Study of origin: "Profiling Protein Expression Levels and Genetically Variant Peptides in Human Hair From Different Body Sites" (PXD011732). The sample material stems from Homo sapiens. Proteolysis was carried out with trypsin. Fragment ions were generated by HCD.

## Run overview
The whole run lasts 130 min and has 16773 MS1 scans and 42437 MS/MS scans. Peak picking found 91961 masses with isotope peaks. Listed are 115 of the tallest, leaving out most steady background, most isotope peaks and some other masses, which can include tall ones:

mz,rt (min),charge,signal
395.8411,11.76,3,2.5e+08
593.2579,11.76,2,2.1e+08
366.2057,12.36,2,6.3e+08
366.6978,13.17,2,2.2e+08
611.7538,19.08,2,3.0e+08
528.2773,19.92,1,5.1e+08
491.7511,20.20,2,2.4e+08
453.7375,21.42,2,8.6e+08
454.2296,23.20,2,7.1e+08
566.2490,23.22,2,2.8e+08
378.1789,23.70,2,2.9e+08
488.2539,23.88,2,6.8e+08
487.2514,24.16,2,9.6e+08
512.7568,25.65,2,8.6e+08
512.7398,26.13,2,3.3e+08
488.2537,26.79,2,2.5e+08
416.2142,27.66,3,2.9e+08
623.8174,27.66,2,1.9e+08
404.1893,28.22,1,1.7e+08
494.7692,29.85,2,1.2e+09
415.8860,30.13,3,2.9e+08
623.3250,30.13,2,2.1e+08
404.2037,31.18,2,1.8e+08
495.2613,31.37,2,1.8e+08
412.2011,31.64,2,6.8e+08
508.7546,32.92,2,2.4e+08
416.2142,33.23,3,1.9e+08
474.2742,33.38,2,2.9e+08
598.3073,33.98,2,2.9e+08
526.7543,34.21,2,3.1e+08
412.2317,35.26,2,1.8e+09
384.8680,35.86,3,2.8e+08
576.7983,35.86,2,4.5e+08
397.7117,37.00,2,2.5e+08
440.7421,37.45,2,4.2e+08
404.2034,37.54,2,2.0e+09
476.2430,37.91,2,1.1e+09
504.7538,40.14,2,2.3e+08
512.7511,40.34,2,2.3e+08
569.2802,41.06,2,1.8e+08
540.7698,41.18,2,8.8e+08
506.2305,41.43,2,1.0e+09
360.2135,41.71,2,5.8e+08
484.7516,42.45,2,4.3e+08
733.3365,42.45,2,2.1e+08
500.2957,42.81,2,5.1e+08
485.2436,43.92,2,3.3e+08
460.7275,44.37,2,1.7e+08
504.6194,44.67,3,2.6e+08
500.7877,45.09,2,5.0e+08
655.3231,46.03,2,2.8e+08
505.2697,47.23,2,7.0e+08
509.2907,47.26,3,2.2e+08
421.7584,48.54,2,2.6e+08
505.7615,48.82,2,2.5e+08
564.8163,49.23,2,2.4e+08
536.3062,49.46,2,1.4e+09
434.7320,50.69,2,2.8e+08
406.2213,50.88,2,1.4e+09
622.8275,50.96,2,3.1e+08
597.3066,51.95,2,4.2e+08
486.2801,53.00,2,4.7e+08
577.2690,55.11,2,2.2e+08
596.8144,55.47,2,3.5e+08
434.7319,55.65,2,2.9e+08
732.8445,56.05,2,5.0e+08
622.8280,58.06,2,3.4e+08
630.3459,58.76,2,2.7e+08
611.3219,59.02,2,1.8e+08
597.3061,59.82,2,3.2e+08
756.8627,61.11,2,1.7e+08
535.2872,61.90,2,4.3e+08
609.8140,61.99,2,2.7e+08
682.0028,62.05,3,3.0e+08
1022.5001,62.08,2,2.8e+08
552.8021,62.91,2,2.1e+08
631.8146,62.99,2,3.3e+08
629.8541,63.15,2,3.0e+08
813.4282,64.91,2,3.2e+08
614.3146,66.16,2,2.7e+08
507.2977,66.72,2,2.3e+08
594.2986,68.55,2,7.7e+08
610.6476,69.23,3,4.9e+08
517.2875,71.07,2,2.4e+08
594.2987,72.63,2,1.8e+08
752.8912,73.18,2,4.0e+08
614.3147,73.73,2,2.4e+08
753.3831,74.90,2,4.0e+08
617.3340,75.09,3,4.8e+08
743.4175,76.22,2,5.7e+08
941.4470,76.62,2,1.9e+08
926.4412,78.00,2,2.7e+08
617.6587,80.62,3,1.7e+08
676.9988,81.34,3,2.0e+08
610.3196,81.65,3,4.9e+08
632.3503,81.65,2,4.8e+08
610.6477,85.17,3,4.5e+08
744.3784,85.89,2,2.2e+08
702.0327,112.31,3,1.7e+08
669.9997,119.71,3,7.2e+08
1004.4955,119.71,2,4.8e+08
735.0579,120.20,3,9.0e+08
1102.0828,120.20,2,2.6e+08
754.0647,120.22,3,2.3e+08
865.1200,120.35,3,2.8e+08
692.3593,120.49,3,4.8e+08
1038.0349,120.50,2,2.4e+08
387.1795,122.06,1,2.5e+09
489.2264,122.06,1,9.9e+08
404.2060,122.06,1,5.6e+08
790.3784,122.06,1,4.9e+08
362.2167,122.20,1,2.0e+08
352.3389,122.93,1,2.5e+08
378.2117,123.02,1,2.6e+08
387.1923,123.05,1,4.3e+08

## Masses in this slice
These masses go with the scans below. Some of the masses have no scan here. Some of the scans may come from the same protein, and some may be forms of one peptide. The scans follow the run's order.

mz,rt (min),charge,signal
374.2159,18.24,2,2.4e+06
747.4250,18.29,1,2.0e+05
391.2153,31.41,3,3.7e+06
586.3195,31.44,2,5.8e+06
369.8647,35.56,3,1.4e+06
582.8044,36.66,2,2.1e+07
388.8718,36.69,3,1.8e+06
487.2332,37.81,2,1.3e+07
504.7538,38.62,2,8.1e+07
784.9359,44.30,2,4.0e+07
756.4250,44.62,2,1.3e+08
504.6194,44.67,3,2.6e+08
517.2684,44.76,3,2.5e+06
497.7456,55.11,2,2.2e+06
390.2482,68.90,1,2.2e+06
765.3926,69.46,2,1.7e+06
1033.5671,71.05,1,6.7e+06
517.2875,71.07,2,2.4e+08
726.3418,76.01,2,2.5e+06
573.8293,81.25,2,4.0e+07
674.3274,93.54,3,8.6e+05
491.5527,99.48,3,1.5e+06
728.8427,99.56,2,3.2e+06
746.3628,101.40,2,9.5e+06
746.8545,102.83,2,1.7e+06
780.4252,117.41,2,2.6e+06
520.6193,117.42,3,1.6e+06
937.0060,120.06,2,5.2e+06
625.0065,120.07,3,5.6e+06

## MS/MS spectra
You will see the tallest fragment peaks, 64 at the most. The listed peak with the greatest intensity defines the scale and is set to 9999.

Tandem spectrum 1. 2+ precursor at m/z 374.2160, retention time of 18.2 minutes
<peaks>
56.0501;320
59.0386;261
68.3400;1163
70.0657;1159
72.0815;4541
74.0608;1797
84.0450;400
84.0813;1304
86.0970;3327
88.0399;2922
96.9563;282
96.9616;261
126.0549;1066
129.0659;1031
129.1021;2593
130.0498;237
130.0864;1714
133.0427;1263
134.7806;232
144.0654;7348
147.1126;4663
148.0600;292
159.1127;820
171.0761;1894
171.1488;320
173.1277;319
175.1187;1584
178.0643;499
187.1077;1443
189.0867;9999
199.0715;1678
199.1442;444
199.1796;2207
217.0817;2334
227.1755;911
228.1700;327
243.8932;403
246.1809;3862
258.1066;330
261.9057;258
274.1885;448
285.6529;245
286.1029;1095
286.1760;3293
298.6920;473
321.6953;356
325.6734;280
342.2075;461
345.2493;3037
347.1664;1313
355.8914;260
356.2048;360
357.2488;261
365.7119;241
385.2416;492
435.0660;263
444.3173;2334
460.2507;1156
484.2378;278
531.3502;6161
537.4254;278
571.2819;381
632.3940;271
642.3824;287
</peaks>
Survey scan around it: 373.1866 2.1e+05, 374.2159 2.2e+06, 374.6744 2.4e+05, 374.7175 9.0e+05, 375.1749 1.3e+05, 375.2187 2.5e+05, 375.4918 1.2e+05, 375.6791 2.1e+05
Fragment annotation: y1 +K = 147.11; y2 +V = 246.18; y3 +V = 345.25; y4 +V = 444.32; y5 +S = 531.35; y6 +T = 632.39; b2 +DT = 217.08; y1-H2O = 129.10; y1-NH3 = 130.09; y2-H2O = 228.17; b2-H2O = 199.07; b3-H2O = 286.10; b5-H2O = 484.24; a1 = 88.04; a2 = 189.09; internal-SV-CO = 159.11; internal-VV-CO = 171.15; internal-SV = 187.11; internal-VV = 199.14; internal-SVV = 286.18; internal-SVVV = 385.24; Imm-V = 72.08; Imm-T = 74.06; Imm-K-NH3 = 84.08
Match: DTSVVVK (confidence 0.99)
From: Keratin, type II cuticular Hb6 (KRT86, O43790) (or a close relative)

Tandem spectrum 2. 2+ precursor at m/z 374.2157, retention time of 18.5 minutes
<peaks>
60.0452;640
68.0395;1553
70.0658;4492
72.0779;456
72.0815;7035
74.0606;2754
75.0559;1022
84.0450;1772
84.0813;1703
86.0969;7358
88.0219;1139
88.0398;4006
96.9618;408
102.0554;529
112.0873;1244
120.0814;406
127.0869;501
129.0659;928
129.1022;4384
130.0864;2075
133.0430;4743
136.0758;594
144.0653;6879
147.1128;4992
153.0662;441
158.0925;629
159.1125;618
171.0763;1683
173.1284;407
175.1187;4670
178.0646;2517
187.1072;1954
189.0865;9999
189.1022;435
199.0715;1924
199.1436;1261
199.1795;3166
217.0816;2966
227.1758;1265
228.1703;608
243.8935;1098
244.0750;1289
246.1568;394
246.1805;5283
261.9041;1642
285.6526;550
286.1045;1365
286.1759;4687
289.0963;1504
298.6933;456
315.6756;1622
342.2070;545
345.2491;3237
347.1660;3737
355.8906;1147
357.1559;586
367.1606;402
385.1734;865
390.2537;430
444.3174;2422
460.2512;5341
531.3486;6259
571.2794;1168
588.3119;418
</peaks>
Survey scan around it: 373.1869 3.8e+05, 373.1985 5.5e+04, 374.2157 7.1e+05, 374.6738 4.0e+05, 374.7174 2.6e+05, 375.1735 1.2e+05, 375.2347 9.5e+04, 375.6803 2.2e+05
Same precursor as scan 1 and at about the same time. Recurring here: scan 1's b2, y1, y2, y3, y4 and y5.
Fragment annotation: y1 +K = 147.11; y2 +V = 246.18; y3 +V = 345.25; y4 +V = 444.32; y5 +S = 531.35; b2 +DT = 217.08; y1-H2O = 129.10; y1-NH3 = 130.09; y2-H2O = 228.17; b2-H2O = 199.07; b3-H2O = 286.10; b4-H2O = 385.17; a1 = 88.04; a2 = 189.09; internal-SVV = 286.18; Imm-S = 60.05; Imm-V = 72.08; Imm-T = 74.06; Imm-K-NH3 = 84.08
Match: DTSVVVK (confidence 0.99)
From: Keratin, type II cuticular Hb6 (KRT86, O43790) (or a close relative)

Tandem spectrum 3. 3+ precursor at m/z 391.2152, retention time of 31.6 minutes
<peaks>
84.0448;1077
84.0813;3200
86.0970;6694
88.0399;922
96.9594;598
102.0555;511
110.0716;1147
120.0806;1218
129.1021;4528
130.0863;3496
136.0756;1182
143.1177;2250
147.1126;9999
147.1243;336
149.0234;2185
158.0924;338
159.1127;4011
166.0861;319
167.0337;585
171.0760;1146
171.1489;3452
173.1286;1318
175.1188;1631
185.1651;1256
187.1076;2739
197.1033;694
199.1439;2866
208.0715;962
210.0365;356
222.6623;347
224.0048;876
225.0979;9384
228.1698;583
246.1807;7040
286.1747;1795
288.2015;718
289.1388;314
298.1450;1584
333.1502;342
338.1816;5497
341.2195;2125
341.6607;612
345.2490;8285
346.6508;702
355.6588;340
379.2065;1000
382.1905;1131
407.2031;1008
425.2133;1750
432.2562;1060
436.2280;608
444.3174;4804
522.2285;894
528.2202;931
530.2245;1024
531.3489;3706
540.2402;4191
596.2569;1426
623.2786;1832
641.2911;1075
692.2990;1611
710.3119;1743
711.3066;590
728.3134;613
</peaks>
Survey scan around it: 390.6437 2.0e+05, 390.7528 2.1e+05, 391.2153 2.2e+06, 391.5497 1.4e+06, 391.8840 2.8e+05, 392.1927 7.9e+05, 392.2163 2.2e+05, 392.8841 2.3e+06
Against scan 1, this peptide measures about 424.21 Da heavier. Shared peaks include scan 1's y1, y2, y3, y4 and y5. Shifted by that mass: scan 1's b2 to 641.29 (b6 here).
Fragment annotation: y1 +K = 147.11; y2 +V = 246.18; y3 +V = 345.25; y3++ = 173.13; y4 +V = 444.32; y4++ = 222.66; y5 +S = 531.35; b2 +SH = 225.10; b3 +I = 338.18; b4 +S = 425.21; b5 +D = 540.24; b6 +T = 641.29; b7 +S = 728.31; y1-H2O = 129.10; y1-NH3 = 130.09; y2-H2O = 228.17; b4-H2O = 407.20; b5-H2O = 522.23; b6-H2O = 623.28; b7-H2O = 710.31; b7-H2O++ = 355.66; a2 = 197.10; internal-SV-CO = 159.11; internal-VV-CO = 171.15; internal-SV = 187.11; internal-VV = 199.14; internal-SVV = 286.17; Imm-K-NH3 = 84.08; Imm-L/I = 86.10; Imm-D = 88.04; Imm-H = 110.07
Match: SHISDTSVVVK (confidence 0.99)
From: Keratin, type II cuticular Hb6 (KRT86, O43790) (or a close relative)

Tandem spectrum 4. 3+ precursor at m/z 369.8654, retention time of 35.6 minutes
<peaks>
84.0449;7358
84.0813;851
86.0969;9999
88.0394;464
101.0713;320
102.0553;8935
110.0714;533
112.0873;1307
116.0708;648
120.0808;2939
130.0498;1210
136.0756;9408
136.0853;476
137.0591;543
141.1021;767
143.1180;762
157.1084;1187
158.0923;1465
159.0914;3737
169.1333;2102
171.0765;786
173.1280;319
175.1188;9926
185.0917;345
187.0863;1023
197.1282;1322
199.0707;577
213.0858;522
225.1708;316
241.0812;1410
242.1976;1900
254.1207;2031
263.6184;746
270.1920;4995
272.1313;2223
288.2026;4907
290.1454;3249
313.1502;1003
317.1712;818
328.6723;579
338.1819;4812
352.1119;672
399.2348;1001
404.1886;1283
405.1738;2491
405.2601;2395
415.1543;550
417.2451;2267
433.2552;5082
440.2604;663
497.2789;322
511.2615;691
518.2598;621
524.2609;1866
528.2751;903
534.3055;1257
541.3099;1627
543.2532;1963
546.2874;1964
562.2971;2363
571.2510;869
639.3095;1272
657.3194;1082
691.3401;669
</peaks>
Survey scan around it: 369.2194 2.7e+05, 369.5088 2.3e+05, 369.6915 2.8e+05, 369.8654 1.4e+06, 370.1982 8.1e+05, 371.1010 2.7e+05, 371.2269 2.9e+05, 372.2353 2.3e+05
Fragment annotation: y1 +R = 175.12; y2 +I = 288.20; y3 +E = 417.25; y4 +E = 546.29; b2 +RL = 270.19; b3 +Y = 433.26; b4 +E = 562.30; b5 +E = 691.34; y1-H2O = 157.11; y1-NH3 = 158.09; y3-H2O = 399.23; y4-H2O = 528.28; y5-H2O = 657.32; a2 = 242.20; a3 = 405.26; a4 = 534.31; Imm-E-H2O = 84.04; Imm-L/I = 86.10; Imm-E = 102.06; Imm-R-NH3 = 112.09; Imm-Y = 136.08
Match: RLYEEEIR (confidence 0.99)
From: Keratin, type II cuticular Hb6 (KRT86, O43790) (or a close relative)

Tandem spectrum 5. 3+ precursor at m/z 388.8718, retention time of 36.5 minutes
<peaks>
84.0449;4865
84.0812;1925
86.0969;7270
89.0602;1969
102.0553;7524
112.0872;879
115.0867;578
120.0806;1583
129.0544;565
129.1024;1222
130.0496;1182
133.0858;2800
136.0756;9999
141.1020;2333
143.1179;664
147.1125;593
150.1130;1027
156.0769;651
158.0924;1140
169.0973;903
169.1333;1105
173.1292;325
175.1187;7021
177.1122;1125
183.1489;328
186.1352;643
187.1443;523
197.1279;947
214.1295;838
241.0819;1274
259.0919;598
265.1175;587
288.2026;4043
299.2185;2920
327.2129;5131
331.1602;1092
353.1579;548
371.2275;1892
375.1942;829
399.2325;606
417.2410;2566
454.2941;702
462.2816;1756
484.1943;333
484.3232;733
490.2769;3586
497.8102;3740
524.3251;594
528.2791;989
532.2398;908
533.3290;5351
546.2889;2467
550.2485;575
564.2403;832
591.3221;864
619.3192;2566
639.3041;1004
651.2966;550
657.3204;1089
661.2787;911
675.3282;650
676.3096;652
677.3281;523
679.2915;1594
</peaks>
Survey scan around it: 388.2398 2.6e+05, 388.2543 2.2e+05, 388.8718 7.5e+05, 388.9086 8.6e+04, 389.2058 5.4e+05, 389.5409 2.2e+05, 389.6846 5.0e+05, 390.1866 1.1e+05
Against scan 4, this peptide measures about 57.02 Da heavier. The peaks in common include that scan's y1, y2, y3 and y4. Moved by the same mass: that scan's b2 to 327.21, b3 to 490.28, b4 to 619.32.
Fragment annotation: y1 +R = 175.12; y2 +I = 288.20; y3 +E = 417.24; y4 +E = 546.29; y5 +E = 675.33; b1 +(cam)-R = 214.13; b2 +L = 327.21; b3 +Y = 490.28; b4 +E = 619.32; y1-NH3 = 158.09; y3-H2O = 399.23; y4-H2O = 528.28; y5-H2O = 657.32; a1 = 186.14; a2 = 299.22; a3 = 462.28; a4 = 591.32; internal-EE-H2O = 241.08; internal-EE = 259.09; Imm-E-H2O = 84.04; Imm-L/I = 86.10; Imm-E = 102.06; Imm-R-NH3 = 112.09; Imm-Y = 136.08
Match: (cam)-RLYEEEIR (confidence 0.85)
From: Keratin, type II cuticular Hb6 (KRT86, O43790) (or a close relative)

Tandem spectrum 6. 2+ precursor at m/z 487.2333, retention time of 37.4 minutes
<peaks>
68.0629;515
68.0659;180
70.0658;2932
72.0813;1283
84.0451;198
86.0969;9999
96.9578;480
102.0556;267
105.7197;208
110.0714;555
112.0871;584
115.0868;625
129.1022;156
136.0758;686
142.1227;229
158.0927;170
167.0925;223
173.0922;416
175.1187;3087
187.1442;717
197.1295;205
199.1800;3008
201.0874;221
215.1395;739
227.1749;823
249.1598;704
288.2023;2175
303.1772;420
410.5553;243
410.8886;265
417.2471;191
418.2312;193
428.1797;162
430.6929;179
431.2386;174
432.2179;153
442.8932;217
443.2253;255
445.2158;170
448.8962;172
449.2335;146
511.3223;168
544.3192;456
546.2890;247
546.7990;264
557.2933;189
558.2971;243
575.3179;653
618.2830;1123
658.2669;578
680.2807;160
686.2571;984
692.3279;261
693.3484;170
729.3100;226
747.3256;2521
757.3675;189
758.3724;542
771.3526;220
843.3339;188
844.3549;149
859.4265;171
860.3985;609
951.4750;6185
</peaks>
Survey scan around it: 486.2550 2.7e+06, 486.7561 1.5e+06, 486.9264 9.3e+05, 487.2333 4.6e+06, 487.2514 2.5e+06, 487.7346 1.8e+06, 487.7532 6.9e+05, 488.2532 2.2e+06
Compared with scan 4, this peptide measures about 134.12 Da lighter. The peaks in common include scan 4's y1, y2, y3 and y4. Shifted by that mass: that scan's b4 to 428.18 (b3 here).
Fragment annotation: y1 +R = 175.12; y2 +I = 288.20; y3 +E = 417.25; y4 +E = 546.29; y6++ +YE(na) = 430.69; b3 +LYE(na) = 428.18; b5 +EE = 686.26; y1-NH3 = 158.09; y5-NH3 = 680.28; a2 = 249.16; a5 = 658.27; Imm-E-H2O = 84.05; Imm-L/I = 86.10; Imm-E = 102.06; Imm-R-NH3 = 112.09; Imm-Y = 136.08
Match: LYEEEIR with a sodium ion in place of a proton (+21.982 Da); the site is not settled (confidence 0.90)
From: Keratin, type II cuticular Hb6 (KRT86, O43790) (or a close relative)

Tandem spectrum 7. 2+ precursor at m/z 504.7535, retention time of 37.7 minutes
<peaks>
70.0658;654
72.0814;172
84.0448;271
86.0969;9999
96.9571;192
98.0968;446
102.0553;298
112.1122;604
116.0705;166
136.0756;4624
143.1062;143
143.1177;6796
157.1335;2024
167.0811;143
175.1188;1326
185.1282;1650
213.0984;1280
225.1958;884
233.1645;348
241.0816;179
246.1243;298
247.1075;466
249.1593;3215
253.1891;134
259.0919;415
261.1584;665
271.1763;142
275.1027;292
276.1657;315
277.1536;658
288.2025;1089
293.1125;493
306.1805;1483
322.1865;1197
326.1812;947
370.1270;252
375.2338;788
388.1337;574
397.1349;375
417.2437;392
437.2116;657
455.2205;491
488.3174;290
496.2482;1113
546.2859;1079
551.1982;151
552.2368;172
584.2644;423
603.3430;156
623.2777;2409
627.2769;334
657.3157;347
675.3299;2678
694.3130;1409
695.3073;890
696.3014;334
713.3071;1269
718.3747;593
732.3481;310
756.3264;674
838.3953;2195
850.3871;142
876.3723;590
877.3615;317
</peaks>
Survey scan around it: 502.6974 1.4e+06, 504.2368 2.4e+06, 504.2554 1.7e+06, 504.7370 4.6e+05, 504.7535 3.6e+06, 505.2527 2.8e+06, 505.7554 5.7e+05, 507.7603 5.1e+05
Compared with scan 6, the neutral mass is about 35.04 Da heavier. Shared peaks include scan 6's y1, y2, y3 and y4.
Fragment annotation: y1 +R = 175.12; y2 +I = 288.20; y3 +E = 417.24; y4 +E = 546.29; y5 +E = 675.33; y6 +Y = 838.40; y2-NH3 = 271.18; y5-H2O = 657.32; a1 = 143.12; a2 = 306.18; internal-EE-H2O = 241.08; internal-EE = 259.09; internal-YE-H2O = 275.10; internal-YE = 293.11; internal-EEE-H2O = 370.13; internal-EEE = 388.13; internal-YEEE = 551.20; Imm-E-H2O = 84.04; Imm-L/I = 86.10; Imm-E = 102.06; Imm-Y = 136.08
Match: (cam)-LYEEEIR (confidence 0.70)
From: Keratin, type II cuticular Hb6 (KRT86, O43790) (or a close relative), if the peptide is right

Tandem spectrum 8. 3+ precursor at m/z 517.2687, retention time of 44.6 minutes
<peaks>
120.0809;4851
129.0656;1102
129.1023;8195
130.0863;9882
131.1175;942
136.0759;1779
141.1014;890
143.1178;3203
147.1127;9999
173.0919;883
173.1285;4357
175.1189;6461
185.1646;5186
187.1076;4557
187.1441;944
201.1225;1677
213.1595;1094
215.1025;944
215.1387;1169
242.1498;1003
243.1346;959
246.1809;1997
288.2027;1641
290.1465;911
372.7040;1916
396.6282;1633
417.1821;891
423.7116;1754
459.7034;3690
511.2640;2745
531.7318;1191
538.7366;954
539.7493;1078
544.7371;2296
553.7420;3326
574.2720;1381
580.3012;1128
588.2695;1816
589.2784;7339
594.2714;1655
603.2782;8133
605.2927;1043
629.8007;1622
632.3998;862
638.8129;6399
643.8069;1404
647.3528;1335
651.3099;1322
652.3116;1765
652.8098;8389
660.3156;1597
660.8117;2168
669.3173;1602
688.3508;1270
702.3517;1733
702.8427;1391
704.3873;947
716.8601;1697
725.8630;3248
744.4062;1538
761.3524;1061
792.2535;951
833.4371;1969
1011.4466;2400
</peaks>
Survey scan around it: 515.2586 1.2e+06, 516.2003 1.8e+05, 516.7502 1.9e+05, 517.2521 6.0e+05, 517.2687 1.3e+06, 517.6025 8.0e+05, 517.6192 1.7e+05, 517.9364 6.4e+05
Relative to scan 3, this peptide measures about 378.16 Da heavier. Recurring here: scan 3's y1, y2 and y3++.
Fragment annotation: y1 +K = 147.11; y2 +V = 246.18; y3++ +V = 173.13; y6 +TSV = 632.40; y11++ = 605.29; y12++ +Q = 669.32; y13++ +L = 725.86; b2 +VL = 213.16; b8++ = 459.70; b10++ +TS = 553.74; b11++ +V = 603.28; b12++ +V = 652.81; b13++ +V = 702.35; y1-H2O = 129.10; y1-NH3 = 130.09; y12-H2O++ = 660.32; y12-NH3++ = 660.81; y13-H2O++ = 716.86; b10-H2O++ = 544.74; b11-H2O++ = 594.27; b12-H2O++ = 643.81; a2 = 185.16; parent-H2O+++ = 511.26; internal-SV = 187.11; internal-IS = 201.12; internal-LQ = 242.15
Match: VLQSHISDTSVVVK plus a calcium ion in place of two protons (+37.947 Da), site not determined (confidence 0.90)
From: Keratin, type II cuticular Hb6 (KRT86, O43790) (or a close relative)

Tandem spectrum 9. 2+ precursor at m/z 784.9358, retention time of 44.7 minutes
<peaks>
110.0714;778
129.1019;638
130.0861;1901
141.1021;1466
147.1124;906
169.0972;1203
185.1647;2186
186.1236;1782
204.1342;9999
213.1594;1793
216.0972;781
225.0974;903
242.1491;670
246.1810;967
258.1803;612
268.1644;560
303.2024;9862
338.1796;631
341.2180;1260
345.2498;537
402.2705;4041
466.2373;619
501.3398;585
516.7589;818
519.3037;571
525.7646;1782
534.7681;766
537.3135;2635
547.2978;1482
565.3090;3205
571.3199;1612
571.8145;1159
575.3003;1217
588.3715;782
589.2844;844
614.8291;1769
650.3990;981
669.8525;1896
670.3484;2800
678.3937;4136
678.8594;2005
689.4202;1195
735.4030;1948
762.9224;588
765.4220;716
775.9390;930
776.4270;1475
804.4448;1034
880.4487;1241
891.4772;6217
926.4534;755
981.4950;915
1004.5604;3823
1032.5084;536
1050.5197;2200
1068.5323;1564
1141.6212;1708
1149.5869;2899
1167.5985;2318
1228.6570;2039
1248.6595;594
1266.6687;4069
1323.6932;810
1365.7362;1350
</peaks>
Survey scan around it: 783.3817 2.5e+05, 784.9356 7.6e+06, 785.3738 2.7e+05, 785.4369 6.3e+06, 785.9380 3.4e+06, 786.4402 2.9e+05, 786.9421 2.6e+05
Fragment annotation: no assignments
Match: no reliable match

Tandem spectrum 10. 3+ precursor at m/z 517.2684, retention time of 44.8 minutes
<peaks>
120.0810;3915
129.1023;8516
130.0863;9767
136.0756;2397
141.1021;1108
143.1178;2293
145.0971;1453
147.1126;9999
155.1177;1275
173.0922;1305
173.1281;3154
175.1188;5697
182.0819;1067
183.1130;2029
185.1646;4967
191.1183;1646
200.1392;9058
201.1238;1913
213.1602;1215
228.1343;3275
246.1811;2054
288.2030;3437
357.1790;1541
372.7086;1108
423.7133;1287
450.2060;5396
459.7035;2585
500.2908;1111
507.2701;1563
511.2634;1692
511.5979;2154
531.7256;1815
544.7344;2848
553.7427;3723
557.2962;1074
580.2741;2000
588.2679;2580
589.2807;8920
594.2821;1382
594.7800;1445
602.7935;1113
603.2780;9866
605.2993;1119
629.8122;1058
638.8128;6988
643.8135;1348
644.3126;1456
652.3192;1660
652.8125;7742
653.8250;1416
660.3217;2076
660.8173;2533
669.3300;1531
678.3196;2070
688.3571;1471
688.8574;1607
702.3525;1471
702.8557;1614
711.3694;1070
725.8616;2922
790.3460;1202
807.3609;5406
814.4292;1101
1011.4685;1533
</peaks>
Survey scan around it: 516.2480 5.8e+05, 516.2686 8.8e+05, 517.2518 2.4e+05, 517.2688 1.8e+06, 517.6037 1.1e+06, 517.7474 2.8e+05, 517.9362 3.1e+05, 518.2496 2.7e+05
Same precursor as scan 8 and at about the same time. Recurring here: scan 8's b12++, b13++, y1, y2, y3++, y11++, y12++ and y13++.
Fragment annotation: y1 +K = 147.11; y2 +V = 246.18; y3++ +V = 173.13; y11++ = 605.30; y12++ +Q = 669.33; y13++ +L = 725.86; b2 +VL = 213.16; b8++ = 459.70; b10++ +TS = 553.74; b11++ +V = 603.28; b12++ +V = 652.81; b13++ +V = 702.35; y1-H2O = 129.10; y1-NH3 = 130.09; y12-H2O++ = 660.32; y12-NH3++ = 660.82; b10-H2O++ = 544.73; b12-H2O++ = 643.81; a2 = 185.16; parent-H2O+++ = 511.26; parent-NH3+++ = 511.60; internal-IS-H2O = 183.11; internal-IS = 201.12; b12-H2O++ 13C = 644.31; b13++ 13C = 702.86
Match: VLQSHISDTSVVVK with a calcium ion in place of two protons (+37.947 Da) (unlocalised) (confidence 0.90)
From: Keratin, type II cuticular Hb6 (KRT86, O43790) (or a close relative)

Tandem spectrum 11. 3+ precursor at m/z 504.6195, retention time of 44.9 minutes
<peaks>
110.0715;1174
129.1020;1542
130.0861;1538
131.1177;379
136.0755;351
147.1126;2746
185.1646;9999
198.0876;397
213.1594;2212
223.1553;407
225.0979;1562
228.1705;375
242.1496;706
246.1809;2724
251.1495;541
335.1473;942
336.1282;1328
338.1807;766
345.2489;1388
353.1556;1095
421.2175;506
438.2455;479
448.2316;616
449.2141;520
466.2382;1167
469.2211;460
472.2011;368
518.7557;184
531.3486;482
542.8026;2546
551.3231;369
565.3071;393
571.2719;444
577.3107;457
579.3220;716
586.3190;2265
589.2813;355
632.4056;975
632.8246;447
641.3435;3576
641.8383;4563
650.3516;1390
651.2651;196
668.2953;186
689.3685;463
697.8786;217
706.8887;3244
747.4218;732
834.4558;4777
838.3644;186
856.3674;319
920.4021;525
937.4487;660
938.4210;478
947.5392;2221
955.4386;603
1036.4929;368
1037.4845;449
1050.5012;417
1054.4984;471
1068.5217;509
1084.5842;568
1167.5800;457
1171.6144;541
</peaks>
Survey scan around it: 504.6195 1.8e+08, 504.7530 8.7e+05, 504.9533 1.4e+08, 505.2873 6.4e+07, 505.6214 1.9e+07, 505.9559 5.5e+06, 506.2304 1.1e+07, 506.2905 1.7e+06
Against scan 10, this peptide measures about 37.95 Da lighter. The peaks in common include scan 10's b2, y1 and y2. Shifted by that mass, divided by the ion's charge: scan 10's y11++ to 586.32, y12++ to 650.35, y13++ to 706.89.
Fragment annotation: y1 +K = 147.11; y2 +V = 246.18; y3 +V = 345.25; y5 +SV = 531.35; y7 +DT = 747.42; y8 +S = 834.46; y9 +I = 947.54; y10++ +H = 542.80; y11++ +S = 586.32; y12++ +Q = 650.35; y13++ +L = 706.89; b2 +VL = 213.16; b5 +QSH = 565.31; b10 = 1068.52; y1-H2O = 129.10; y1-NH3 = 130.09; y2-H2O = 228.17; y11-H2O++ = 577.31; y12-H2O++ = 641.34; y12-NH3++ = 641.84; y13-H2O++ = 697.88; a2 = 185.16; internal-HI-CO = 223.16; internal-SH = 225.10; internal-LQ = 242.15; internal-HI = 251.15; internal-QSH-H2O = 335.15; internal-SHI = 338.18; internal-QSH = 353.16; internal-LQSH = 466.24; Imm-H = 110.07
Match: VLQSHISDTSVVVK (confidence 0.99)
From: Keratin, type II cuticular Hb6 (KRT86, O43790) (or a close relative)

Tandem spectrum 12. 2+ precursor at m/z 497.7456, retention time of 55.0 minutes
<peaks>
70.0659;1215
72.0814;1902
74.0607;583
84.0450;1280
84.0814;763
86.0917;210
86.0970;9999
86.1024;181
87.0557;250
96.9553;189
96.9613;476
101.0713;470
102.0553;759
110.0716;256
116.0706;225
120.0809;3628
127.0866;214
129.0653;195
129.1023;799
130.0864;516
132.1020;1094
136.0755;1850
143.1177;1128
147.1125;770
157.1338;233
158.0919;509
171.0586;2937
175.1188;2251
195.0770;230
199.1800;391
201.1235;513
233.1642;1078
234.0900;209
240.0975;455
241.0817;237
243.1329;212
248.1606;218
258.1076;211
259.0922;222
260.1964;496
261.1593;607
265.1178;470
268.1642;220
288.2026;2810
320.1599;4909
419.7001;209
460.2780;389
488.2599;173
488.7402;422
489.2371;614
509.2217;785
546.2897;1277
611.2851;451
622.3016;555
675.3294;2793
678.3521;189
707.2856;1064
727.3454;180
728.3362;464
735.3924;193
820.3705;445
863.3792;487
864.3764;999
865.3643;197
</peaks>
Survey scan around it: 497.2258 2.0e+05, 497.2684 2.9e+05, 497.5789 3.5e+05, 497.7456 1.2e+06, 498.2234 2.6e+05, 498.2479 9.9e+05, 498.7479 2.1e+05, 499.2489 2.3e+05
Relative to scan 6, this peptide measures about 21.02 Da heavier. Shared peaks include that scan's y1, y2 and y4. Shifted by that mass: that scan's b5 to 707.29.
Fragment annotation: y1 +R = 175.12; y2 +I = 288.20; y4 +EE = 546.29; y5 +E = 675.33; y6++ +Y = 419.70; b2 +(carb)-LY = 320.16; b5 +EEE = 707.29; b6 +I = 820.37; y1-NH3 = 158.09; a1 = 129.10; parent-H2O++ = 488.74; internal-EE-H2O = 241.08; internal-EI = 243.13; internal-EE = 259.09; Imm-E-H2O = 84.05; Imm-L/I = 86.10; Imm-E = 102.06; Imm-Y = 136.08
Match: (carb)-LYEEEIR (confidence 0.80)
From: Keratin, type II cuticular Hb6 (KRT86, O43790) (or a close relative), if the peptide is right

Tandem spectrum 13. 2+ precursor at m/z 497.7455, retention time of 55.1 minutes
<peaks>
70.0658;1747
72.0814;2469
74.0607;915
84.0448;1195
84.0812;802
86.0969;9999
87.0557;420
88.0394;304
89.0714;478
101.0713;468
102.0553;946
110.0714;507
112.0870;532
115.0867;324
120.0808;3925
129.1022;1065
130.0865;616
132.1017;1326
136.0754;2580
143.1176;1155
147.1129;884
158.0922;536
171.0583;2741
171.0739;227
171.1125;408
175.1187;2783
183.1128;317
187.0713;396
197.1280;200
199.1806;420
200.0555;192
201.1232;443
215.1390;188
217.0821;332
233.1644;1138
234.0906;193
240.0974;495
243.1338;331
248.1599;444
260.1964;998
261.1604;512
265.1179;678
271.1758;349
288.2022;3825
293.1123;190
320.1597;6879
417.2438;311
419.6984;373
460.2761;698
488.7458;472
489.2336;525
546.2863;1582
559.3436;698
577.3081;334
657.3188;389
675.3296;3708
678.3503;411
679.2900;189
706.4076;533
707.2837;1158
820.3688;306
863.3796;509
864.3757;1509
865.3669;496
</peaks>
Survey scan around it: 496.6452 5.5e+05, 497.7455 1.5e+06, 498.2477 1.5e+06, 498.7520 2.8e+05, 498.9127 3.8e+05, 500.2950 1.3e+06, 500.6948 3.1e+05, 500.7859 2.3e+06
Relative to scan 6, the neutral mass is about 21.02 Da heavier. Shared peaks include scan 6's y1, y2, y3 and y4. Moved by the same mass: scan 6's b5 to 707.28.
Fragment annotation: y1 +R = 175.12; y2 +I = 288.20; y3 +E = 417.24; y4 +E = 546.29; y5 +E = 675.33; y6++ +Y = 419.70; b2 +(carb)-LY = 320.16; b5 +EEE = 707.28; b6 +I = 820.37; y1-NH3 = 158.09; y2-NH3 = 271.18; y5-H2O = 657.32; a1 = 129.10; a5 = 679.29; parent-NH3++ = 489.23; internal-EI-CO = 215.14; internal-EI = 243.13; internal-YE-CO = 265.12; internal-YE = 293.11; Imm-E-H2O = 84.04; Imm-L/I = 86.10; Imm-E = 102.06; Imm-R-NH3 = 112.09; Imm-Y = 136.08
Match: (carb)-LYEEEIR (confidence 0.65)
From: Keratin, type II cuticular Hb6 (KRT86, O43790) (or a close relative), if the peptide is right

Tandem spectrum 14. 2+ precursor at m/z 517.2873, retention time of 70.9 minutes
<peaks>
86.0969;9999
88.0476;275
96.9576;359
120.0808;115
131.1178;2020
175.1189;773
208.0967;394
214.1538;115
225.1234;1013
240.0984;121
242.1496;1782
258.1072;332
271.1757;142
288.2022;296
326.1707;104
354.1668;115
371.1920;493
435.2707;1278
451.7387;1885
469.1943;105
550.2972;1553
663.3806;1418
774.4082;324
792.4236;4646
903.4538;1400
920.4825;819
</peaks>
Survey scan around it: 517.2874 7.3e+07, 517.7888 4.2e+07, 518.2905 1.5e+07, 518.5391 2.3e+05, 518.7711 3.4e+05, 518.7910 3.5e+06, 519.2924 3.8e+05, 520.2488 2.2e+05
Fragment annotation: y1 +R = 175.12; y2 +L = 288.20; y3 +F = 435.27; y4 +D = 550.30; y5 +I = 663.38; y6 +E = 792.42; y7 +Q = 920.48; b2 +IQ = 242.15; b3 +E = 371.19; y2-NH3 = 271.18; y6-H2O = 774.41; y7-NH3 = 903.45; y7-H2O++ = 451.74; b2-NH3 = 225.12; b3-NH3 = 354.17; a2 = 214.15; internal-QE-H2O = 240.10; internal-QE = 258.11; Imm-L/I = 86.10; Imm-F = 120.08
Match: IQEIDFLR (confidence 0.99)
From: Keratin, type II cuticular Hb6 (KRT86, O43790) (or a close relative)

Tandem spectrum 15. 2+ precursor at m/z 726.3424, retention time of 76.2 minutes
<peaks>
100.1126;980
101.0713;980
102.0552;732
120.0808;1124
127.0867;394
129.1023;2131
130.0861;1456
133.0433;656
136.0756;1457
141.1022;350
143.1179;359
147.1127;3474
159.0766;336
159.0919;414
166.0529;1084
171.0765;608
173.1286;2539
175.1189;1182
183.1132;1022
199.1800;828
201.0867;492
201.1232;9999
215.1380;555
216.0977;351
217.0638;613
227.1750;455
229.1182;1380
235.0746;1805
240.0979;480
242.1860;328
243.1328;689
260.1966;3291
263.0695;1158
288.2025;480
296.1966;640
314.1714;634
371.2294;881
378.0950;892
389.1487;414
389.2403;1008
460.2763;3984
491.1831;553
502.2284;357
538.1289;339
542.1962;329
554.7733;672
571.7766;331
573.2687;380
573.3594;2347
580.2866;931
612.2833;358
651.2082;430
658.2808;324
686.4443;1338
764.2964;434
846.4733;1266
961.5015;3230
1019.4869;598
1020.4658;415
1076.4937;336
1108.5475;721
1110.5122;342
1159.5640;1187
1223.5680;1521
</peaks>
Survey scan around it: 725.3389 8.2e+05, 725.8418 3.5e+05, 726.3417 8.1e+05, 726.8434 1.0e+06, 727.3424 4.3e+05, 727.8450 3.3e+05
Fragment annotation: y1 +K = 147.11; y2 +I = 260.20; y3 +E = 389.24; y4 +A = 460.28; y5 +I = 573.36; y6 +I = 686.44; y7 +C(cam) = 846.47; y8 +D = 961.50; y9 +M(ox) = 1108.55; y9++ = 554.77; y10 +N(deam) = 1223.57; y10++ = 612.28; b2 +DL = 229.12; b4 +N(deam)M(ox) = 491.18; y1-H2O = 129.10; y1-NH3 = 130.09; y2-H2O = 242.19; y3-H2O = 371.23; y10-CH4SO = 1159.56; y10-CH4SO++ = 580.29; a2 = 201.12; internal-II-CO = 199.18; internal-AE = 201.09; internal-EI-CO = 215.14; internal-II = 227.18; internal-N(deam)M(ox)-CO = 235.07; internal-EI = 243.13; internal-N(deam)M(ox) = 263.07; internal-IAE = 314.17; internal-N(deam)M(ox)D = 378.10; internal-DC(cam)I = 389.15; internal-N(deam)M(ox)DC(cam) = 538.13; Imm-E = 102.06; Imm-C(cam) = 133.04
Match: DLN(deam)M(ox)DC(cam)IIAEIK (confidence 0.99)
From: Keratin, type II cuticular Hb6 (KRT86, O43790) (or a close relative)

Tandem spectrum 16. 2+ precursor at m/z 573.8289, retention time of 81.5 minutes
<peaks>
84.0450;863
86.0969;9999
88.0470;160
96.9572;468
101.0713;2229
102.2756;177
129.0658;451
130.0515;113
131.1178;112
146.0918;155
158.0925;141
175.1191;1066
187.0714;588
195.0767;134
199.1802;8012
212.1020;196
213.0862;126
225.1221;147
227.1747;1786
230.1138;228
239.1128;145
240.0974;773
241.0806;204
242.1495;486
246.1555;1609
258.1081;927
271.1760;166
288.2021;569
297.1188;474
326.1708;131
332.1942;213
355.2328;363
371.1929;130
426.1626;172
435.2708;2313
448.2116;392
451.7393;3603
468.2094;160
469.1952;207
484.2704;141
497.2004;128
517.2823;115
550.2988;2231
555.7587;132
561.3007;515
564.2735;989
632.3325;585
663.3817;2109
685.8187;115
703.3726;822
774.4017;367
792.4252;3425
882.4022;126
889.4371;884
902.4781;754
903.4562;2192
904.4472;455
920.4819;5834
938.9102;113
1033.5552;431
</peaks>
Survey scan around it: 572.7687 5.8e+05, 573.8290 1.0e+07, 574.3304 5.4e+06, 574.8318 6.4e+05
Against scan 14, this peptide measures about 113.08 Da heavier. Shared peaks include scan 14's y1, y2, y3, y4, y5, y6 and y7. Moved by the same mass: that scan's b2 to 355.23 (b3 here), b3 to 484.27 (b4 here).
Fragment annotation: y1 +R = 175.12; y2 +L = 288.20; y3 +F = 435.27; y4 +D = 550.30; y5 +I = 663.38; y5++ = 332.19; y6 +E = 792.43; y7 +Q = 920.48; y8++ +I = 517.28; b2 +LI = 227.17; b3 +Q = 355.23; b4 +E = 484.27; y1-NH3 = 158.09; y2-NH3 = 271.18; y7-H2O = 902.48; y7-NH3 = 903.46; y7-H2O++ = 451.74; a2 = 199.18; internal-QE-CO = 230.11; internal-QE-H2O = 240.10; internal-IQ = 242.15; internal-QE = 258.11; internal-IQE = 371.19; Imm-E-H2O = 84.05; Imm-L/I = 86.10; Imm-Q = 101.07
Match: LIQEIDFLR (confidence 0.99)
From: Keratin, type II cuticular Hb6 (KRT86, O43790) (or a close relative)

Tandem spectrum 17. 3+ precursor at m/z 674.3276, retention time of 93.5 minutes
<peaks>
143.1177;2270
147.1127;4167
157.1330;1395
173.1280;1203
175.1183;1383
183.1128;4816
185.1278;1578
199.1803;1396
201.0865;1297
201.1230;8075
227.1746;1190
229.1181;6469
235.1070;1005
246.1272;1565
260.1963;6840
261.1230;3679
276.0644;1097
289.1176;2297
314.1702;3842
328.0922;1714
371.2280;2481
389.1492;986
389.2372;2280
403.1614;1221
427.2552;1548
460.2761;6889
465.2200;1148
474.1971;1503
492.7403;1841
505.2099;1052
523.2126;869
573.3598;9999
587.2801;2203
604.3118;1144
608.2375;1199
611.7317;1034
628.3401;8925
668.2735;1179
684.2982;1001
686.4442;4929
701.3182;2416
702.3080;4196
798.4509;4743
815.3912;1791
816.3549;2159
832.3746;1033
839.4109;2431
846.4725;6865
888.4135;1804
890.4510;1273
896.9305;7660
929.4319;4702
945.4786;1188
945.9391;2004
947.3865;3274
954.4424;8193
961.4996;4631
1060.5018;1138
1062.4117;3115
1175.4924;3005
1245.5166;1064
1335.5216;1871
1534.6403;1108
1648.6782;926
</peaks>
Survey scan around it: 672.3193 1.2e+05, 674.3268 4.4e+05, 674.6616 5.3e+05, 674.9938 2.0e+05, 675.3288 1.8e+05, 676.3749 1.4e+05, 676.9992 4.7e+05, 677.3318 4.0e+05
Against scan 15, this peptide measures about 569.29 Da heavier. Recurring here: that scan's y1, y2, y3, y4, y5, y6, y7 and y8. Shifted by that mass, divided by the ion's charge: scan 15's y9++ to 839.41 (y14++ here), y10++ to 896.93 (y15++ here).
Fragment annotation: y1 +K = 147.11; y2 +I = 260.20; y3 +E = 389.24; y4 +A = 460.28; y5 +I = 573.36; y6 +I = 686.44; y7 +C(cam) = 846.47; y8 +D = 961.50; y14++ = 839.41; y15++ +N(deam) = 896.93; y16++ +D = 954.44; b2 +LD = 229.12; b5 +N(deam)SR = 587.28; b6 +D = 702.31; b7 +L = 815.39; b8 +N = 929.43; b8++ = 465.22; b10 +MD = 1175.49; b11 +C(cam) = 1335.52; b11++ = 668.27; y3-H2O = 371.23; y15-NH3++ = 888.41; y16-NH3++ = 945.94; b6-H2O = 684.30; a2 = 201.12; internal-IA-CO = 157.13; internal-IA = 185.13; internal-II-CO = 199.18; internal-AE = 201.09; internal-II = 227.17; internal-DC(cam) = 276.06; internal-IAE = 314.17; internal-DC(cam)I = 389.15; internal-IIAE = 427.26; internal-DN(deam)SR = 474.20
Match: LDN(deam)SRDLNMDC(cam)IIAEIK (confidence 0.98)
From: Keratin, type II cuticular Hb6 (KRT86, O43790) (or a close relative)

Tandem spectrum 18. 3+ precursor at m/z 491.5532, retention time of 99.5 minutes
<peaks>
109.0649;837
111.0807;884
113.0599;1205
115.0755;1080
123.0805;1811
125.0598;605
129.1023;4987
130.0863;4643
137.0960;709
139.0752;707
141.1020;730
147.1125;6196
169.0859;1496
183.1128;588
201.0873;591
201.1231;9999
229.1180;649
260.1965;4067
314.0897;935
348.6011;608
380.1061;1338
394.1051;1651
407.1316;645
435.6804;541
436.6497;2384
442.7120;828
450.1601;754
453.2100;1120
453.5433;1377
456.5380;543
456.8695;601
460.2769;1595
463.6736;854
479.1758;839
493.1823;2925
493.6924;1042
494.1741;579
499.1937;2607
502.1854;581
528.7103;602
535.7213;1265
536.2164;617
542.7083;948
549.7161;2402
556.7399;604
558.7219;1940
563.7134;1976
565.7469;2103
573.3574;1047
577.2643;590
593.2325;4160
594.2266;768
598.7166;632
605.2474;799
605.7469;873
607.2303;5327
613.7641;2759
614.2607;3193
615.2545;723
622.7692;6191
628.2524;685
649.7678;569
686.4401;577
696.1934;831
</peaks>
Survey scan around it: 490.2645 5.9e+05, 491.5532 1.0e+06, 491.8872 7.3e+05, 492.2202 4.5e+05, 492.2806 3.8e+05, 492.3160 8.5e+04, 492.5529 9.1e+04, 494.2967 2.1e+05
Relative to scan 15, the neutral mass is about 20.97 Da heavier. The peaks in common include scan 15's b2, y1, y2, y4, y5 and y6. Moved by the same mass, divided by the ion's charge: that scan's y10++ to 622.77.
Fragment annotation: y1 +K = 147.11; y2 +I = 260.20; y4 +AE = 460.28; y5 +I = 573.36; y6 +I = 686.44; y9++ +MD(ca)C(cam) = 565.75; y10++ +N = 622.77; y11+++ +L = 453.21; b2 +DL = 229.12; y1-H2O = 129.10; y1-NH3 = 130.09; y9-H2O++ = 556.74; y10-H2O++ = 613.76; y10-NH3++ = 614.26; a2 = 201.12; internal-AE = 201.09; y11+++ 13C = 453.54
Match: DLNMDC(cam)IIAEIK with a calcium ion in place of two protons (+37.947 Da) (unlocalised) (confidence 0.90)
From: Keratin, type II cuticular Hb6 (KRT86, O43790) (or a close relative)

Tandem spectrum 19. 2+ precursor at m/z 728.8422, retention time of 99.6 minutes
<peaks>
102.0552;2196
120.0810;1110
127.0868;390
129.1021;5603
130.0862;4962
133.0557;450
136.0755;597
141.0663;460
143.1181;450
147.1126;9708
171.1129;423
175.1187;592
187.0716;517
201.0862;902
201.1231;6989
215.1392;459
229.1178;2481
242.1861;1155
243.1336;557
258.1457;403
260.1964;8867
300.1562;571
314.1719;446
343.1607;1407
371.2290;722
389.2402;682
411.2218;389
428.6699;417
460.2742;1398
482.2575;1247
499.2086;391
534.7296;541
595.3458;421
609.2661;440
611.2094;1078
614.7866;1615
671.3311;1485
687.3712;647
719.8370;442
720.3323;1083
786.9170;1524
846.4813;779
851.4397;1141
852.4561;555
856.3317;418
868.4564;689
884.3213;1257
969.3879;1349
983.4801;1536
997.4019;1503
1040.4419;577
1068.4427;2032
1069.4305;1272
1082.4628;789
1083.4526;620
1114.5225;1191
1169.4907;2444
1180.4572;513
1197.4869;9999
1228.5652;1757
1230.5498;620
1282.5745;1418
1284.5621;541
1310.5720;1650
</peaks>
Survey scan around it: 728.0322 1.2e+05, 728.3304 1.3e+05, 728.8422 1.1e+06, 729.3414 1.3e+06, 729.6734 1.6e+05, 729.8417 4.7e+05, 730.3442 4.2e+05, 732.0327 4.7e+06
Compared with scan 18, this peptide measures about 15.97 Da lighter. Recurring here: scan 18's b2, y1, y2 and y4. Moved by the same mass, divided by the ion's charge: scan 18's y10++ to 614.79.
Fragment annotation: y1 +K = 147.11; y2 +I = 260.20; y3 +E = 389.24; y4 +A = 460.27; y7 +C(cam)II = 846.48; y8 +D(na) = 983.48; y9 +M = 1114.52; y10 +N = 1228.57; y10++ = 614.79; y11++ +L = 671.33; b2 +DL = 229.12; b3 +N = 343.16; b5 +MD(na) = 611.21; b7 +C(cam)I = 884.32; b8 +I = 997.40; b9 +A = 1068.44; b10 +E = 1197.49; b11 +I = 1310.57; y1-H2O = 129.10; y1-NH3 = 130.09; y2-H2O = 242.19; y3-H2O = 371.23; b10-NH3 = 1180.46; a2 = 201.12; a7 = 856.33; a10 = 1169.49; a11 = 1282.57; parent-H2O++ = 719.84; parent-NH3++ = 720.33; internal-AE = 201.09; internal-EI-CO = 215.14; internal-EI = 243.13; internal-IAE = 314.17; Imm-E = 102.06
Match: DLNMDC(cam)IIAEIK and a sodium ion in place of a proton (+21.982 Da), position not fixed by the fragments (confidence 0.90)
From: Keratin, type II cuticular Hb6 (KRT86, O43790) (or a close relative)

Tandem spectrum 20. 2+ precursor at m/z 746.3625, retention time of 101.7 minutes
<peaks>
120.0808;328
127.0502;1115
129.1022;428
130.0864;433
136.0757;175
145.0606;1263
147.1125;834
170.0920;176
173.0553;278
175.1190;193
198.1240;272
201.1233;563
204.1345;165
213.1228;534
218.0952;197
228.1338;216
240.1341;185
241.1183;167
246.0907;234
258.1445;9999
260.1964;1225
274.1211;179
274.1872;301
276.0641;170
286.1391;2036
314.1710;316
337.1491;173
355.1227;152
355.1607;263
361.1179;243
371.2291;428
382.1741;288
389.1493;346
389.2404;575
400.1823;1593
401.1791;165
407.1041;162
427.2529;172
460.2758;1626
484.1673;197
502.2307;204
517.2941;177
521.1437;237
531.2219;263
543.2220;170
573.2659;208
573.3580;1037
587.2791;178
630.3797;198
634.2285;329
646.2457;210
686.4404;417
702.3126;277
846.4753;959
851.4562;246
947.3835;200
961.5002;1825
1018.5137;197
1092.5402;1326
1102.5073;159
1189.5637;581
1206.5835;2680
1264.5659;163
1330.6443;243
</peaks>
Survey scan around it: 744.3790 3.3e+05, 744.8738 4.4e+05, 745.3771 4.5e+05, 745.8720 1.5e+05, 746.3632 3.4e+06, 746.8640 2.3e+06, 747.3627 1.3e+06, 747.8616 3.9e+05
Compared with scan 18, this peptide measures about 19.07 Da heavier. The peaks in common include that scan's y1, y2, y4, y5 and y6.
Fragment annotation: y1 +K = 147.11; y2 +I = 260.20; y3 +E = 389.24; y4 +A = 460.28; y5 +I = 573.36; y6 +I = 686.44; y7 +C(cam) = 846.48; y8 +D = 961.50; y9 +M = 1092.54; y10 +N = 1206.58; b1 +(cam)-D = 173.06; b2 +L = 286.14; b3 +N = 400.18; b4 +M = 531.22; b5 +D = 646.25; y1-H2O = 129.10; y1-NH3 = 130.09; y3-H2O = 371.23; y10-NH3 = 1189.56; b3-H2O = 382.17; a1 = 145.06; a2 = 258.14; internal-NM-CO = 218.10; internal-LN = 228.13; internal-NM = 246.09; internal-C(cam)I = 274.12; internal-DC(cam) = 276.06; internal-IAE = 314.17; internal-NMD = 361.12; internal-DC(cam)I = 389.15; internal-MDC(cam) = 407.10; internal-IIAE = 427.25; internal-DC(cam)II = 502.23; internal-NMDC(cam) = 521.14
Match: (cam)-DLNMDC(cam)IIAEIK (confidence 0.65); or D(cam)LNMDC(cam)IIAEIK (confidence 0.25)
From: Keratin, type II cuticular Hb6 (KRT86, O43790) (or a close relative)

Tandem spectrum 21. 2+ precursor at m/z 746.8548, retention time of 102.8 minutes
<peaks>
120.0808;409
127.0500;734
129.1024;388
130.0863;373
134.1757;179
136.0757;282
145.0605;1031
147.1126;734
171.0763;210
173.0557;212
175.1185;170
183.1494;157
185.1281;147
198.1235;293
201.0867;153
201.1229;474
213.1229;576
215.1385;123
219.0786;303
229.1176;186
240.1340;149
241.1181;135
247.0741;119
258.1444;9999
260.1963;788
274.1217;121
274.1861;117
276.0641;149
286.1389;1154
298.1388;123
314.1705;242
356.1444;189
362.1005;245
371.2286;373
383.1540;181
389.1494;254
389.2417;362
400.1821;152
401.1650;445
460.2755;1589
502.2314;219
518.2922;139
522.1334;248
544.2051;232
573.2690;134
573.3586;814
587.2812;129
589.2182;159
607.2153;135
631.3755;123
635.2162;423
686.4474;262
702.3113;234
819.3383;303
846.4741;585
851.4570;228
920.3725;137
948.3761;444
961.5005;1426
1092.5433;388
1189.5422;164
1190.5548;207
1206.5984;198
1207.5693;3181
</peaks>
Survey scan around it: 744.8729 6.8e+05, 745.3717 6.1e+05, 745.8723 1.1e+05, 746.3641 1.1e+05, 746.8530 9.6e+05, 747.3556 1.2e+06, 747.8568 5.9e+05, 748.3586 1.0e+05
Against scan 15, the neutral mass is about 41.02 Da heavier. Shared peaks include scan 15's y1, y2, y3, y4, y5, y6, y7 and y8.
Fragment annotation: y1 +K = 147.11; y2 +I = 260.20; y3 +E = 389.24; y4 +A = 460.28; y5 +I = 573.36; y6 +I = 686.45; y7 +C(cam) = 846.47; y8 +D = 961.50; y1-H2O = 129.10; y1-NH3 = 130.09; y3-H2O = 371.23; internal-IAE = 314.17; internal-DC(cam)I = 389.15; internal-DC(cam)II = 502.23
Match: (ac)-DLNM(ox)DC(cam)IIAEIK (confidence 0.70)
From: Keratin, type II cuticular Hb6 (KRT86, O43790) (or a close relative), if the peptide is right

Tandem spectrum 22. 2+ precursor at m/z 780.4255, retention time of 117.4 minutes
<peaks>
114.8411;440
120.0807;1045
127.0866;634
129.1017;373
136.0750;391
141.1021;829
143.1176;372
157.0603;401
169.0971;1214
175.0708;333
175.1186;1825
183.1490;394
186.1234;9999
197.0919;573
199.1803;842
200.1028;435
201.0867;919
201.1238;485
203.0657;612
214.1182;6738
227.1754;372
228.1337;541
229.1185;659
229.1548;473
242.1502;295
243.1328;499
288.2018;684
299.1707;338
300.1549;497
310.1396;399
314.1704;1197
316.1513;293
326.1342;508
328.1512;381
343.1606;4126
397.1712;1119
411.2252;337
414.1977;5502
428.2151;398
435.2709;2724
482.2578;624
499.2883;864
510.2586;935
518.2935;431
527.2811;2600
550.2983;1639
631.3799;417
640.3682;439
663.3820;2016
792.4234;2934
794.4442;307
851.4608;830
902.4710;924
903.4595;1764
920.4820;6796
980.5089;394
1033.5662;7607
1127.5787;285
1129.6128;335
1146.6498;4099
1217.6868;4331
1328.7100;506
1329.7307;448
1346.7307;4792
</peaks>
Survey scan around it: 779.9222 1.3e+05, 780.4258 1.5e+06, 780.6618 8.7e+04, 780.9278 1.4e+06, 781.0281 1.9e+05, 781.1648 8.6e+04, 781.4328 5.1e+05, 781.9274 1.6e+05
Against scan 16, this peptide measures about 413.19 Da heavier. Recurring here: scan 16's y1, y2, y3, y4, y5, y6 and y7. Shifted by that mass: scan 16's b2 to 640.37 (b6 here).
Fragment annotation: y1 +R = 175.12; y2 +L = 288.20; y3 +F = 435.27; y4 +D = 550.30; y5 +I = 663.38; y6 +E = 792.42; y7 +Q = 920.48; y8 +I = 1033.57; y9 +L = 1146.65; y10 +A = 1217.69; y11 +E = 1346.73; b2 +NV = 214.12; b3 +E = 343.16; b4 +A = 414.20; b5 +L = 527.28; b6 +I = 640.37; y7-H2O = 902.47; y7-NH3 = 903.46; y9-NH3 = 1129.61; y11-H2O = 1328.71; b2-NH3 = 197.09; b3-NH3 = 326.13; b4-NH3 = 397.17; b5-NH3 = 510.26; a2 = 186.12; a5 = 499.29; internal-LI-CO = 199.18; internal-EA = 201.09; internal-VE-CO = 201.12; internal-LI = 227.18; internal-VE = 229.12; internal-IQ = 242.15; internal-EI = 243.13; internal-VEA = 300.15; internal-EAL = 314.17; Imm-F = 120.08
Match: NVEALIQEIDFLR (confidence 0.99)
From: Keratin, type II cuticular Hb6 (KRT86, O43790) (or a close relative)

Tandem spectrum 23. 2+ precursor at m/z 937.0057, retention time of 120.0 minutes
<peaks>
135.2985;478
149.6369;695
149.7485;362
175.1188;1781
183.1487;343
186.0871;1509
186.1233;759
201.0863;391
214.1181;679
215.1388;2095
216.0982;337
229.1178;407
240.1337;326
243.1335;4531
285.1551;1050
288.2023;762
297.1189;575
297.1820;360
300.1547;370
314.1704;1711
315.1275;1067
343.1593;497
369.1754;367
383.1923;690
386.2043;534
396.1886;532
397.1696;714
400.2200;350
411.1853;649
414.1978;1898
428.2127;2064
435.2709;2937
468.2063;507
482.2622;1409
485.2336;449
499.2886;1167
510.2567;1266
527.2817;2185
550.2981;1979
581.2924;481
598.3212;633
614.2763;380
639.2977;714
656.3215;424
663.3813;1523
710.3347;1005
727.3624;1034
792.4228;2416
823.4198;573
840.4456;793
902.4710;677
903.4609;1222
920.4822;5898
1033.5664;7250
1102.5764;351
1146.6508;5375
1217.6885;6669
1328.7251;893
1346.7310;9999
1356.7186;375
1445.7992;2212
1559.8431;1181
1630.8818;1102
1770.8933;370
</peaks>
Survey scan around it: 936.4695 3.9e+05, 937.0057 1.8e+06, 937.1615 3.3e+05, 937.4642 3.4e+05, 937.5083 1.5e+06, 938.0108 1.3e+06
Compared with scan 22, this peptide measures about 313.16 Da heavier. The peaks in common include that scan's y4, y5, y6, y7, y8, y9, y10 and y11. Shifted by that mass: that scan's b2 to 527.28 (b5 here), b3 to 656.32 (b6 here), b4 to 727.36 (b7 here), b5 to 840.45 (b8 here).
Fragment annotation: y1 +R = 175.12; y2 +L = 288.20; y3 +F = 435.27; y4 +D = 550.30; y5 +I = 663.38; y6 +E = 792.42; y7 +Q = 920.48; y8 +I = 1033.57; y9 +L = 1146.65; y10 +A = 1217.69; y11 +E = 1346.73; y12 +V = 1445.80; y13 +N = 1559.84; y14 +A = 1630.88; b2 +LE = 243.13; b3 +A = 314.17; b4 +N = 428.21; b5 +V = 527.28; b6 +E = 656.32; b7 +A = 727.36; b8 +L = 840.45; y7-H2O = 902.47; y7-NH3 = 903.46; y11-H2O = 1328.73; b4-NH3 = 411.19; b5-NH3 = 510.26; b6-NH3 = 639.30; b7-NH3 = 710.33; b8-NH3 = 823.42; a2 = 215.14; a4 = 400.22; a5 = 499.29; internal-AN = 186.09; internal-NV-CO = 186.12; internal-EA = 201.09; internal-NV = 214.12; internal-VE = 229.12; internal-ANV = 285.16; internal-EAN-H2O = 297.12; internal-VEA = 300.15; internal-EAN = 315.13; internal-NVE = 343.16; internal-EANV = 414.20
Match: LEANVEALIQEIDFLR (confidence 0.99)
From: Keratin, type II cuticular Hb6 (KRT86, O43790) (or a close relative)

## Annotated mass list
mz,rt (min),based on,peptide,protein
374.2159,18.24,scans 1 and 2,DTSVVVK,KRT86 (or a close relative)
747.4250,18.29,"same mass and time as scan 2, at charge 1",DTSVVVK,KRT86 (or a close relative)
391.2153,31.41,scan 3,SHISDTSVVVK,KRT86 (or a close relative)
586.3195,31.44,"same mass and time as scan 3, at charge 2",SHISDTSVVVK,KRT86 (or a close relative)
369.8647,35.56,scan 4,RLYEEEIR,KRT86 (or a close relative)
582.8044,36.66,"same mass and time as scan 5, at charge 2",(cam)-RLYEEEIR,KRT86 (or a close relative)
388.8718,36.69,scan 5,(cam)-RLYEEEIR,KRT86 (or a close relative)
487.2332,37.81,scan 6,LYEEEIR with a sodium ion in place of a proton (+21.982 Da) (unlocalised),KRT86 (or a close relative)
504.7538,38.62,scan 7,(cam)-LYEEEIR (uncertain),"KRT86 (or a close relative), if the peptide is right"
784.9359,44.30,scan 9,unknown,-
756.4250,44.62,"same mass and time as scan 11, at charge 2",VLQSHISDTSVVVK,KRT86 (or a close relative)
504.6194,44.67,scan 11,VLQSHISDTSVVVK,KRT86 (or a close relative)
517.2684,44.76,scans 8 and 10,VLQSHISDTSVVVK with a calcium ion in place of two protons (+37.947 Da); the site is not settled,KRT86 (or a close relative)
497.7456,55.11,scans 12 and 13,(carb)-LYEEEIR (uncertain),"KRT86 (or a close relative), if the peptide is right"
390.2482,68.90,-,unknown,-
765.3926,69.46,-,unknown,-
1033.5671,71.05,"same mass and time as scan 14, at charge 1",IQEIDFLR,KRT86 (or a close relative)
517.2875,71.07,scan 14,IQEIDFLR,KRT86 (or a close relative)
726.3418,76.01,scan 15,DLN(deam)M(ox)DC(cam)IIAEIK,KRT86 (or a close relative)
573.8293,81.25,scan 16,LIQEIDFLR,KRT86 (or a close relative)
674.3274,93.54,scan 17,LDN(deam)SRDLNMDC(cam)IIAEIK,KRT86 (or a close relative)
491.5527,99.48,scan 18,"DLNMDC(cam)IIAEIK, carrying a calcium ion in place of two protons (+37.947 Da) at an undetermined site",KRT86 (or a close relative)
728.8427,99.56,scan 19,"DLNMDC(cam)IIAEIK and a sodium ion in place of a proton (+21.982 Da), position not fixed by the fragments",KRT86 (or a close relative)
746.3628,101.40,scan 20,(cam)-DLNMDC(cam)IIAEIK (site uncertain),KRT86 (or a close relative)
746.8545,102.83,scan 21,(ac)-DLNM(ox)DC(cam)IIAEIK (uncertain),"KRT86 (or a close relative), if the peptide is right"
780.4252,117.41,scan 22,NVEALIQEIDFLR,KRT86 (or a close relative)
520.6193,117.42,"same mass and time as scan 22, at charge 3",NVEALIQEIDFLR,KRT86 (or a close relative)
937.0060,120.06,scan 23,LEANVEALIQEIDFLR,KRT86 (or a close relative)
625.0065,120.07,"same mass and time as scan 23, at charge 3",LEANVEALIQEIDFLR,KRT86 (or a close relative)

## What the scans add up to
- Scans 1, 2, 3, 4, 5, 6, 8, 10, 11, 14, 15, 16, 17, 18, 19, 20, 22 and 23: 11 peptides of Keratin, type II cuticular Hb6 (KRT86, O43790). These scans cover residues 225-279 of its 486 residues. Each could also come from a close relative. Scans 7, 12, 13 and 21 may belong here too.